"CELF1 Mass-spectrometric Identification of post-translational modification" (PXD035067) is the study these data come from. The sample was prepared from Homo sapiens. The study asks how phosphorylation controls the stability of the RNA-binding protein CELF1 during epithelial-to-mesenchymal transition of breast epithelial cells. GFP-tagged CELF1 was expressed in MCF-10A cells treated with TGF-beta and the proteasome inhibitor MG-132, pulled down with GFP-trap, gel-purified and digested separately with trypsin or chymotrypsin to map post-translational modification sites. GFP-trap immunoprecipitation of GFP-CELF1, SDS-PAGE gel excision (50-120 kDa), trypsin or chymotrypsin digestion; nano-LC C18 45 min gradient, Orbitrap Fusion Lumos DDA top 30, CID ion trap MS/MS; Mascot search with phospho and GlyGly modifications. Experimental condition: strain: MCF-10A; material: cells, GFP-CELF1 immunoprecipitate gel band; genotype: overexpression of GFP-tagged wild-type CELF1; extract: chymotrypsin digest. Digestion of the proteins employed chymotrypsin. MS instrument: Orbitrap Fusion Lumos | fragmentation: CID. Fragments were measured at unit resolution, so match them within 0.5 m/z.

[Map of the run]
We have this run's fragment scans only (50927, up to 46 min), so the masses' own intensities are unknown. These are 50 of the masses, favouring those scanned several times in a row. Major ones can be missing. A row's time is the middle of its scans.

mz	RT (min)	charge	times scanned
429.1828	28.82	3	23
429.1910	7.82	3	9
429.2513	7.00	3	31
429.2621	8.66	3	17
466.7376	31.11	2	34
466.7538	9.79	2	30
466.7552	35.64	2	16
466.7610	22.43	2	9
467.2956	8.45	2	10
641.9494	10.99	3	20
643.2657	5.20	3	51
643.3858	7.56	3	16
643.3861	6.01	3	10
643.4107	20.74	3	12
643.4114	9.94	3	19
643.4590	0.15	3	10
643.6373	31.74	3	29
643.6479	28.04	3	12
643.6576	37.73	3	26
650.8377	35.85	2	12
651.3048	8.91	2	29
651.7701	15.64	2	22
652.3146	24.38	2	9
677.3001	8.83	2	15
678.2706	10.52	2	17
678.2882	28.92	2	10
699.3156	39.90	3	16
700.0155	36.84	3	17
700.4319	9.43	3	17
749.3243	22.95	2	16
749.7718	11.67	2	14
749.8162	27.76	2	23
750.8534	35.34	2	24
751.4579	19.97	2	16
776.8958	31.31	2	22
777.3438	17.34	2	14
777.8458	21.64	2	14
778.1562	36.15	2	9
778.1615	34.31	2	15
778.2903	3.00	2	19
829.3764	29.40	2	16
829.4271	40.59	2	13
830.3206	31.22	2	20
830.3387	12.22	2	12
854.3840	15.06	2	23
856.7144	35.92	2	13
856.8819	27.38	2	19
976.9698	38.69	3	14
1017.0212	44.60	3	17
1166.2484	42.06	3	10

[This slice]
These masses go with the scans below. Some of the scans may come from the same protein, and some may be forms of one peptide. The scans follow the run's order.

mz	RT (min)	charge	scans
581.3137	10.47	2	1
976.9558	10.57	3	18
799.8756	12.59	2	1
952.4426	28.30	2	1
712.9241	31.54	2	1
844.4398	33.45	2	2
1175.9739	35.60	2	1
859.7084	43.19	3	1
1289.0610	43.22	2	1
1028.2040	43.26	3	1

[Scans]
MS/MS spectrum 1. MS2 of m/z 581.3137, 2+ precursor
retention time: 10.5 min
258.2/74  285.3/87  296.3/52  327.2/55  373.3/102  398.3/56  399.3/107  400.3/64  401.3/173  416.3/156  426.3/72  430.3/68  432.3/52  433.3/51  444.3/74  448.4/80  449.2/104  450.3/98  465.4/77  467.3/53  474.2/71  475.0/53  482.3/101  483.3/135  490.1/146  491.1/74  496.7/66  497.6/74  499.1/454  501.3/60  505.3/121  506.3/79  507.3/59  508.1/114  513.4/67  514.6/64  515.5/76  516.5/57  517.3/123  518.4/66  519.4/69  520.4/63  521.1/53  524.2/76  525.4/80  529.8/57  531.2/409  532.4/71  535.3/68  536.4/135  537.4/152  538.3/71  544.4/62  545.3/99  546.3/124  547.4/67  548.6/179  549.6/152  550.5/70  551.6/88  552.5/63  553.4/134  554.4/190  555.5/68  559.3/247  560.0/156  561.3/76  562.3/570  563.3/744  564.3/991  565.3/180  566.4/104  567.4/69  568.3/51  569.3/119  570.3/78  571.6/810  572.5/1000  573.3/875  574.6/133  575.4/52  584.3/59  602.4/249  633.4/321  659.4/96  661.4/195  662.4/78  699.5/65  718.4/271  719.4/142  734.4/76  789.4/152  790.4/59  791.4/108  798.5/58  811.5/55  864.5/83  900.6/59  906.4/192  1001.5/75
Fragment ions:
| m/z | ion |
|---|---|
| 864.5 | y8 |
| 482.3 | y9++ |
| 531.2 | y10++ |
| 483.3 | b5 |
| 554.4 | b6 |
| 811.5 | b8 |
| 499.1 | b10++ |
| 661.4 | y6-H2O |
| 789.4 | y7-H2O |
| 536.4 | b6-H2O |
| 537.4 | b6-NH3 |
| 327.2 | a4 |
| 572.5 | p-H2O++ |
| 538.3 | b6-NH3 M+1 |
| 555.5 | b6 M+1 |
Peptide call: TPVGKAEQGKF (confident, 99%)
Protein: Puromycin-sensitive aminopeptidase-like protein (NPEPPSL1, A6NEC2) (or a close relative)

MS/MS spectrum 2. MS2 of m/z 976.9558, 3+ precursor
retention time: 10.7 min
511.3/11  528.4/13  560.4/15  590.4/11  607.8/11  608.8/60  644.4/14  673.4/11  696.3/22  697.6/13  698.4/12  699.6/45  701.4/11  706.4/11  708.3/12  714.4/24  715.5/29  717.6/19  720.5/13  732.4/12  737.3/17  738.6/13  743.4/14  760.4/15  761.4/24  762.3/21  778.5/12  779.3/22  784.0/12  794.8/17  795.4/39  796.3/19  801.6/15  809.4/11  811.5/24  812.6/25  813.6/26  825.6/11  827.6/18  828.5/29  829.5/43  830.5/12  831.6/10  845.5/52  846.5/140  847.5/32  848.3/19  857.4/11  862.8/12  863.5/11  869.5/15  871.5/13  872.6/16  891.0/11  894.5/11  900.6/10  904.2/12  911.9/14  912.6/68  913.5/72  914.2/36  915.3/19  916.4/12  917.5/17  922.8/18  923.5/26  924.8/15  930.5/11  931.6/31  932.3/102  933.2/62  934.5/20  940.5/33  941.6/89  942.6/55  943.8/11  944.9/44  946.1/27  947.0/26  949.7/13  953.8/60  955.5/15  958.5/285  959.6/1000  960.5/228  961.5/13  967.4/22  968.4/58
Fragment ions: nothing assigned
Peptide call: unassigned

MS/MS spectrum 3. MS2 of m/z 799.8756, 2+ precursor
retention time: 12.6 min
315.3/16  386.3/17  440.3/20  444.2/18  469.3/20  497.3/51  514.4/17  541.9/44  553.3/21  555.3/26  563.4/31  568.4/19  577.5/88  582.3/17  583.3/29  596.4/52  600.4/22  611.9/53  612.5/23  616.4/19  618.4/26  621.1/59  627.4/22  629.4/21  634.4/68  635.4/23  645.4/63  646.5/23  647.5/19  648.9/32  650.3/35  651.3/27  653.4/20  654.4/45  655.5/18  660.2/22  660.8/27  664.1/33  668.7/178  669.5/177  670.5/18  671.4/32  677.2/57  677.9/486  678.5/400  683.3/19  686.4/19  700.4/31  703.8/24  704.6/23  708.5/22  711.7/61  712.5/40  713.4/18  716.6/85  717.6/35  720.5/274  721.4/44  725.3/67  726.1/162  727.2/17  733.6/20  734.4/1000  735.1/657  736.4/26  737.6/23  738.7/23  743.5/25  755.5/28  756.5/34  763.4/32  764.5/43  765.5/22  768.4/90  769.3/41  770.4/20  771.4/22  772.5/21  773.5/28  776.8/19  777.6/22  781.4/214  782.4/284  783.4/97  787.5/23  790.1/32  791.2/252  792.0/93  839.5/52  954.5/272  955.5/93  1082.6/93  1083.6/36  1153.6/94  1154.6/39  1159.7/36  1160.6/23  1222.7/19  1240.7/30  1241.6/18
Fragment ions:
| m/z | ion |
|---|---|
| 645.4 | y6 |
| 1159.7 | y11 |
| 440.3 | b4 |
| 596.4 | b5 |
| 653.4 | b6 |
| 768.4 | b7 |
| 839.5 | b8 |
| 954.5 | b9 |
| 1082.6 | b10 |
| 1153.6 | b11 |
| 577.5 | b11++ |
| 1240.7 | b12 |
| 677.9 | b13++ |
| 734.4 | b14++ |
| 627.4 | y6-H2O |
| 791.2 | p-H2O++ |
| 646.5 | y6 M+1 |
| 769.3 | b7 M+1 |
| 955.5 | b9 M+1 |
| 1083.6 | b10 M+1 |
| 1154.6 | b11 M+1 |
| 1160.6 | y11 M+1 |
| 1241.6 | b12 M+1 |
Peptide call: SSQHRGDADQASNIL (confident, 99%)
Protein: Matrin-3 (MATR3, P43243)

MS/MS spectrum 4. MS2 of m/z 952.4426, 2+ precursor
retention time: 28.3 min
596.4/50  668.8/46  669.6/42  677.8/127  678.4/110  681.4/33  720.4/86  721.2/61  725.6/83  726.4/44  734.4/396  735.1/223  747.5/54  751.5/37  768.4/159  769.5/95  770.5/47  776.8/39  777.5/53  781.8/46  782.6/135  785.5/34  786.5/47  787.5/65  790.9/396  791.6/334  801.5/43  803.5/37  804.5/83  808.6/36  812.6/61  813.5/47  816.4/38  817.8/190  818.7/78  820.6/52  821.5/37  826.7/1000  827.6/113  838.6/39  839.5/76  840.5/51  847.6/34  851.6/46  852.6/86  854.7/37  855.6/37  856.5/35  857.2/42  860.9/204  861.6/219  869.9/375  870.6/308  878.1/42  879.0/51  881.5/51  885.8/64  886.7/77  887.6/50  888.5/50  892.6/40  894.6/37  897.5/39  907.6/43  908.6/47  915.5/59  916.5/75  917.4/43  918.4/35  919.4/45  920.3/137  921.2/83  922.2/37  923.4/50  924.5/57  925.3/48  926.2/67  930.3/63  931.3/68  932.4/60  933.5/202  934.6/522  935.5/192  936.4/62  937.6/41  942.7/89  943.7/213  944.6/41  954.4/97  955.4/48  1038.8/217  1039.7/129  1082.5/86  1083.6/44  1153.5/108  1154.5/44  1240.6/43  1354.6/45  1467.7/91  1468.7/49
Relative to scan 3, this peptide measures about 305.13 Da heavier. Shared peaks include scan 3's b5, b7, b8, b9, b10, b11, b12 and b13++.
Fragment ions:
| m/z | ion |
|---|---|
| 596.4 | b5 |
| 768.4 | b7 |
| 839.5 | b8 |
| 954.4 | b9 |
| 1082.5 | b10 |
| 1153.5 | b11 |
| 1240.6 | b12 |
| 1354.6 | b13 |
| 677.8 | b13++ |
| 1467.7 | b14 |
| 790.9 | b15++ |
| 826.7 | b16++ |
| 869.9 | b17++ |
| 804.5 | y8-H2O |
| 933.5 | y9-NH3 |
| 734.4 | b14++ or y7-NH3 |
| 943.7 | p-H2O++ |
| 769.5 | b7 M+1 |
| 840.5 | b8 M+1 |
| 955.4 | b9 M+1 |
| 1083.6 | b10 M+1 |
| 1154.5 | b11 M+1 |
| 1468.7 | b14 M+1 |
Peptide call: SSQHRGDADQASNILASF (confident, 99%)
Protein: Matrin-3 (MATR3, P43243)

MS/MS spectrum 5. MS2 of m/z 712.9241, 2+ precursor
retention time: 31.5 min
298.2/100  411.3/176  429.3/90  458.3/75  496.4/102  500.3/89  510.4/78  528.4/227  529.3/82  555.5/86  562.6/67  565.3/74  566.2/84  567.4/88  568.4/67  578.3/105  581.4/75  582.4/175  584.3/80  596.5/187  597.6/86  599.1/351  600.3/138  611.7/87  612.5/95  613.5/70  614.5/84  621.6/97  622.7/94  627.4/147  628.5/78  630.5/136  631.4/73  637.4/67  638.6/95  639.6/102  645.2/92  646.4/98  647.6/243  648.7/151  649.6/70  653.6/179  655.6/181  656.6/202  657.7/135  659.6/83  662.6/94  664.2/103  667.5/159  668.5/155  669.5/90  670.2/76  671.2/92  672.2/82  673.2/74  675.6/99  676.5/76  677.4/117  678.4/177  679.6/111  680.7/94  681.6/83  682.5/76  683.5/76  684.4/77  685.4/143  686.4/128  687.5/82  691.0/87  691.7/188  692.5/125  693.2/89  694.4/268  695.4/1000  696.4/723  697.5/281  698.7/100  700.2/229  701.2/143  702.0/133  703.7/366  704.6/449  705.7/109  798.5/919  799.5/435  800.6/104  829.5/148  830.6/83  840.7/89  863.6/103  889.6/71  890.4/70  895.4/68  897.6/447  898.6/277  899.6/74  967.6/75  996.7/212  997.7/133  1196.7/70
Fragment ions:
| m/z | ion |
|---|---|
| 458.3 | y4 |
| 798.5 | y7 |
| 897.6 | y8 |
| 996.7 | y9 |
| 1196.7 | y11 |
| 599.1 | y11++ |
| 655.6 | y12++ |
| 429.3 | b4 |
| 528.4 | b5 |
| 627.4 | b6 |
| 967.6 | b9 |
| 684.4 | y6-NH3 |
| 298.2 | b3-H2O |
| 411.3 | b4-H2O |
| 510.4 | b5-H2O |
| 500.3 | a5 |
| 703.7 | p-H2O++ |
| 529.3 | b5 M+1 |
| 628.5 | b6 M+1 |
| 799.5 | y7 M+1 |
| 898.6 | y8 M+1 |
| 997.7 | y9 M+1 |
Peptide call: DISLVVPKDRVAL (confident, 99%)
Protein: Puromycin-sensitive aminopeptidase-like protein (NPEPPSL1, A6NEC2) (or a close relative)

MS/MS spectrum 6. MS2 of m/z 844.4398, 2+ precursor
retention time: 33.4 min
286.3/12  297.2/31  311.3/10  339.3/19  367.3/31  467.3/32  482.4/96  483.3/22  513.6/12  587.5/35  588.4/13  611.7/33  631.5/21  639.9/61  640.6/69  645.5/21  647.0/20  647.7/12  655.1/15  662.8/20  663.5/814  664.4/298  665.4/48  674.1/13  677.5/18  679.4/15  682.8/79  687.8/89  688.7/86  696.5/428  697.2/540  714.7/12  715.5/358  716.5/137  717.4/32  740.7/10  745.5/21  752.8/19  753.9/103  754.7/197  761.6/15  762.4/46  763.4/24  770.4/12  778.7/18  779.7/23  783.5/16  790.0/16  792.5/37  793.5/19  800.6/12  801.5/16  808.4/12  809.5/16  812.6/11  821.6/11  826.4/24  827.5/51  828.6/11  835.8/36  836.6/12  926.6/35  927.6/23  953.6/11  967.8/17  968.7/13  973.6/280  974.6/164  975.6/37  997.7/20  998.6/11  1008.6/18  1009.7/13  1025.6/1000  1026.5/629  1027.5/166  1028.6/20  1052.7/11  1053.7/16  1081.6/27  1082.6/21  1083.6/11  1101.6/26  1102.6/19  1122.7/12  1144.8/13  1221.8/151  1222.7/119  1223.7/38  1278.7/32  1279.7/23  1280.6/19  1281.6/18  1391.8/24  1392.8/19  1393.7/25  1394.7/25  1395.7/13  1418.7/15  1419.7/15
Fragment ions:
| m/z | ion |
|---|---|
| 297.2 | y2 |
| 467.3 | y4 |
| 663.5 | y6 |
| 762.4 | y7 |
| 973.6 | y9 |
| 1101.6 | y10 |
| 587.5 | b5 |
| 715.5 | b6 |
| 926.6 | b8 |
| 1025.6 | b9 |
| 1221.8 | b11 |
| 1278.7 | b12 |
| 1391.8 | b13 |
| 696.5 | b13++ |
| 753.9 | b14++ |
| 645.5 | y6-H2O |
| 588.4 | b5 M+1 |
| 664.4 | y6 M+1 |
| 716.5 | b6 M+1 |
| 763.4 | y7 M+1 |
| 927.6 | b8 M+1 |
| 974.6 | y9 M+1 |
| 1026.5 | b9 M+1 |
| 1102.6 | y10 M+1 |
| 1222.7 | b11 M+1 |
| 1279.7 | b12 M+1 |
| 1392.8 | b13 M+1 |
Peptide call: RIGPYQPNVPVGIDY (confident, 99%)
Protein: Matrin-3 (MATR3, P43243)

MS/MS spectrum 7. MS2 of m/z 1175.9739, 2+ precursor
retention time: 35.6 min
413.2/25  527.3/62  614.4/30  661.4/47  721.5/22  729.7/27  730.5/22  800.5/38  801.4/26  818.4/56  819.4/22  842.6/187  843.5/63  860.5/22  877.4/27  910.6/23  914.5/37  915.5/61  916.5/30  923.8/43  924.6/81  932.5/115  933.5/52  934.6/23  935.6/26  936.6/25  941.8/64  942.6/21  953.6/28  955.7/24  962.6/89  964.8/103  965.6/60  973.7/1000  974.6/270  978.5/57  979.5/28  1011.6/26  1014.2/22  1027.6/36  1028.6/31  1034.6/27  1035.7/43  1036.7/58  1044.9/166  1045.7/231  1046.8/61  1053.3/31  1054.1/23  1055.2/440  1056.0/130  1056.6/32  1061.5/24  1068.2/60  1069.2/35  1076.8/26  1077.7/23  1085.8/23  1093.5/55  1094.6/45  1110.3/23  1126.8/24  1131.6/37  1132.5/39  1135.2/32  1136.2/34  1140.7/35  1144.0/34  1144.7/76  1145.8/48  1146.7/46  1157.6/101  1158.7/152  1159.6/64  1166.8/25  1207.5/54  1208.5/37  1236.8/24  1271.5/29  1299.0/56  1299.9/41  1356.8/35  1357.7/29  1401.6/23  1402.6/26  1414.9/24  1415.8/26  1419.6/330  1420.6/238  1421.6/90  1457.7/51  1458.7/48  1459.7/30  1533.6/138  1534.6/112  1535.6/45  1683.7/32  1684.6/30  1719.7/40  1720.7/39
Fragment ions:
| m/z | ion |
|---|---|
| 877.4 | y8 |
| 978.5 | y9 |
| 1093.5 | y10 |
| 1207.5 | y11 |
| 1419.6 | y13 |
| 1533.6 | y14 |
| 1719.7 | y15 |
| 973.7 | y17++ |
| 1055.2 | y18++ |
| 818.4 | b6 |
| 932.5 | b7 |
| 1144.7 | b9 |
| 1044.9 | b18++ |
| 1401.6 | y13-H2O |
| 1402.6 | y13-NH3 |
| 964.8 | y17-H2O++ |
| 614.4 | b5-H2O |
| 800.5 | b6-H2O |
| 914.5 | b7-H2O |
| 915.5 | b7-NH3 |
| 1011.6 | b8-H2O |
| 1457.7 | b12-NH3 |
| 819.4 | b6 M+1 |
| 916.5 | b7-NH3 M+1 |
| 933.5 | b7 M+1 |
| 979.5 | y9 M+1 |
| 1094.6 | y10 M+1 |
| 1145.8 | b9 M+1 |
| 1208.5 | y11 M+1 |
| 1420.6 | y13 M+1 |
| 1458.7 | b12-NH3 M+1 |
| 1534.6 | y14 M+1 |
| 1720.7 | y15 M+1 |
Peptide call: EIYPEWNPDNDTGHTM[Oxidation]GDPF (probable, 95%)
Protein: Matrin-3 (MATR3, P43243)

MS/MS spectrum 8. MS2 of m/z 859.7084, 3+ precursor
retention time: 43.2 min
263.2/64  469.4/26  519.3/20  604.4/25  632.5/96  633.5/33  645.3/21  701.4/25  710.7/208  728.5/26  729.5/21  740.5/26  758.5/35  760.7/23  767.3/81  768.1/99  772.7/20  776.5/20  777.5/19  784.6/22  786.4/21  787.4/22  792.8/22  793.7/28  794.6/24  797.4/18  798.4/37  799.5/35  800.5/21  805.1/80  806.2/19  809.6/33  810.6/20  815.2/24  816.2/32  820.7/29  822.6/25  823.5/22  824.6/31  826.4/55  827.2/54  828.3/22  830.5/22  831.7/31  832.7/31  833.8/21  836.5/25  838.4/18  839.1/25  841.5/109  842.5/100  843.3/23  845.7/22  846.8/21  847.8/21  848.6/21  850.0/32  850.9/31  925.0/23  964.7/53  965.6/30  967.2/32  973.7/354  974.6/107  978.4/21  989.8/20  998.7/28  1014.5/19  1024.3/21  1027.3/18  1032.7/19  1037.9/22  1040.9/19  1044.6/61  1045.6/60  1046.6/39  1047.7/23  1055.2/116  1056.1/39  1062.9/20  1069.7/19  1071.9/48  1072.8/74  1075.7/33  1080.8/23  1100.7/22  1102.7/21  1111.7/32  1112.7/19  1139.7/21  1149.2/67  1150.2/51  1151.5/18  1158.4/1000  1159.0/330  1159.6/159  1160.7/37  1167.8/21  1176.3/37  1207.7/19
Compared with scan 7, the neutral mass is about 226.17 Da heavier. The peaks in common include scan 7's y9, y17++ and y18++. Moved by the same mass, divided by the ion's charge: scan 7's b6 to 1044.6 (b8 here), b18++ to 1158.4 (b20++ here).
Fragment ions:
| m/z | ion |
|---|---|
| 263.2 | y2 |
| 978.4 | y9 |
| 710.7 | y13++ |
| 767.3 | y14++ |
| 925.0 | y16++ |
| 973.7 | y17++ |
| 1055.2 | y18++ |
| 469.4 | b4 |
| 632.5 | b5 |
| 1044.6 | b8 |
| 1158.4 | b20++ |
| 841.5 | b7-NH3 |
| 633.5 | b5 M+1 |
Peptide call: LLEIYPEWNPDNDTGHTM[Oxidation]GDPF (confident, 98%)
Protein: Matrin-3 (MATR3, P43243)

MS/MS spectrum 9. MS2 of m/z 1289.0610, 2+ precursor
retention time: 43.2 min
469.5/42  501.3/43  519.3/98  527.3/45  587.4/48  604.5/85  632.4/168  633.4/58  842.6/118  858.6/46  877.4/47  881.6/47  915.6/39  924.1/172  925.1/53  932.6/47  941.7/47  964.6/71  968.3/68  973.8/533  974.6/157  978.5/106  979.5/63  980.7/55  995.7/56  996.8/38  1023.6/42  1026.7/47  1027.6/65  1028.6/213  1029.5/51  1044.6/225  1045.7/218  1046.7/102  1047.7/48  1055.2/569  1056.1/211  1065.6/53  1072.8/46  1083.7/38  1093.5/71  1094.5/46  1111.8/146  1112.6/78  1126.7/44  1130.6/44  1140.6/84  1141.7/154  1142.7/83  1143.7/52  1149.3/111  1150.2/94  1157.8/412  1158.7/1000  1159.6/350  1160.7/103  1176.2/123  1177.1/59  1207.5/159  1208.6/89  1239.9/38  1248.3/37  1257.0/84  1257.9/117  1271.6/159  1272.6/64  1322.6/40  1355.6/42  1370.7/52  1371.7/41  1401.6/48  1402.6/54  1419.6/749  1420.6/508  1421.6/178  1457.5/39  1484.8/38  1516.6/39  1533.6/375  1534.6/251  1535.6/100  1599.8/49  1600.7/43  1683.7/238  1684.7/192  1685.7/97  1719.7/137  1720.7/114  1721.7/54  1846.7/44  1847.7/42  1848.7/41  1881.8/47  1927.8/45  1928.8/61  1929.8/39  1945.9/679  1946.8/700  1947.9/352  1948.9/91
The same neutral mass as scan 8, at another charge and at about the same time. Recurring here: scan 8's b4, b5, b8, y9, y17++ and y18++.
Fragment ions:
| m/z | ion |
|---|---|
| 877.4 | y8 |
| 978.5 | y9 |
| 1093.5 | y10 |
| 1207.5 | y11 |
| 1322.6 | y12 |
| 1419.6 | y13 |
| 1533.6 | y14 |
| 1719.7 | y15 |
| 1945.9 | y17 |
| 973.8 | y17++ |
| 1055.2 | y18++ |
| 1111.8 | y19++ |
| 1176.2 | y20++ |
| 469.5 | b4 |
| 632.4 | b5 |
| 858.6 | b7 |
| 1044.6 | b8 |
| 1158.7 | b9 |
| 1370.7 | b11 |
| 1484.8 | b12 |
| 1599.8 | b13 |
| 1401.6 | y13-H2O |
| 1402.6 | y13-NH3 |
| 1516.6 | y14-NH3 |
| 1927.8 | y17-H2O |
| 1928.8 | y17-NH3 |
| 1026.7 | b8-H2O |
| 1027.6 | b8-NH3 |
| 1140.6 | b9-H2O |
| 1141.7 | b9-NH3 |
| 1130.6 | a9 |
| 604.5 | a5 or y11++ |
| 633.4 | b5 M+1 |
| 979.5 | y9 M+1 |
| 1094.5 | y10 M+1 |
| 1142.7 | b9-NH3 M+1 |
| 1159.6 | b9 M+1 |
| 1208.6 | y11 M+1 |
| 1371.7 | b11 M+1 |
| 1420.6 | y13 M+1 |
| 1534.6 | y14 M+1 |
| 1600.7 | b13 M+1 |
| 1720.7 | y15 M+1 |
| 1929.8 | y17-NH3 M+1 |
| 1946.8 | y17 M+1 |
Peptide call: LLEIYPEWNPDNDTGHTM[Oxidation]GDPF (confident, 98%)
Protein: Matrin-3 (MATR3, P43243)

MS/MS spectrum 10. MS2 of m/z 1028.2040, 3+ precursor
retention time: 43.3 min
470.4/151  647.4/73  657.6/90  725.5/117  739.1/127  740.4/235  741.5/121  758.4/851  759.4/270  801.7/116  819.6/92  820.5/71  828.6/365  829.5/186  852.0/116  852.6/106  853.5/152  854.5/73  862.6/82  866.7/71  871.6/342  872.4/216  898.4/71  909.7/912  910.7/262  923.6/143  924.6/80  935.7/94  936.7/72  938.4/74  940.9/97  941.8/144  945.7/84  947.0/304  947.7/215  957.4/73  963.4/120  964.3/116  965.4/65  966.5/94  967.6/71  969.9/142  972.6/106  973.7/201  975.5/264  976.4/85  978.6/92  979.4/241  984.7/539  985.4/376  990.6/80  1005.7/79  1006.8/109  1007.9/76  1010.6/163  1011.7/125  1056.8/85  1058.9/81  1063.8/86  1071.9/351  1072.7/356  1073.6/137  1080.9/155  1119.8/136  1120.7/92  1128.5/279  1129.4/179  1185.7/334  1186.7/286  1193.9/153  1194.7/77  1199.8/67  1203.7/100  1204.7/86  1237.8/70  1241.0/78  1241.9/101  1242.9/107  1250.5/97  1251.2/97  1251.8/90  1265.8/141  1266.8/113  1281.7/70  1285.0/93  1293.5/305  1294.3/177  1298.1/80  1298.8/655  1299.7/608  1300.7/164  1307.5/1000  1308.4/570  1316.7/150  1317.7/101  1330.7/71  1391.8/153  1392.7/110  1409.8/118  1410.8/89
Fragment ions:
| m/z | ion |
|---|---|
| 470.4 | y4 |
| 923.6 | y8 |
| 1265.8 | y11 |
| 1063.8 | y18++ |
| 1185.7 | y20++ |
| 957.4 | b9 |
| 657.6 | b12++ |
| 739.1 | b13++ |
| 852.0 | b15++ |
| 909.7 | b16++ |
| 973.7 | b17++ |
| 1080.9 | b19++ |
| 1193.9 | b21++ |
| 1250.5 | b22++ |
| 1307.5 | b23++ |
| 947.0 | b25+++ |
| 984.7 | b26+++ |
| 828.6 | b8 or y21+++ |
| 924.6 | y8 M+1 |
| 1266.8 | y11 M+1 |
Peptide call: GLSARDLDELSRYPEDKITPENLPQIL (confident, 99%)
Protein: Matrin-3 (MATR3, P43243)

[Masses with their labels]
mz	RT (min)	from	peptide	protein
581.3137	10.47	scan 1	TPVGKAEQGKF	NPEPPSL1 (or a close relative)
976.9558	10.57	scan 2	unknown	-
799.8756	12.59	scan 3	SSQHRGDADQASNIL	MATR3
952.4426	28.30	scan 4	SSQHRGDADQASNILASF	MATR3
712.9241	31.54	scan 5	DISLVVPKDRVAL	NPEPPSL1 (or a close relative)
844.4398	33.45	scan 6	RIGPYQPNVPVGIDY	MATR3
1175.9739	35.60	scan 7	EIYPEWNPDNDTGHTM[Oxidation]GDPF	MATR3
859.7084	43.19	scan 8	LLEIYPEWNPDNDTGHTM[Oxidation]GDPF	MATR3
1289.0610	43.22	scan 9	LLEIYPEWNPDNDTGHTM[Oxidation]GDPF	MATR3
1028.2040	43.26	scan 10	GLSARDLDELSRYPEDKITPENLPQIL	MATR3

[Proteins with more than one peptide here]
- Scans 1 and 5: 2 peptides of Puromycin-sensitive aminopeptidase-like protein (NPEPPSL1, A6NEC2). These scans cover residues 201-213 and 270-280 of its 478 residues. Each could also come from a close relative.
- Scans 3, 4, 6, 7, 8, 9 and 10: 6 peptides of Matrin-3 (MATR3, P43243). These scans cover residues 98-142, 322-343 and 780-794 of its 847 residues.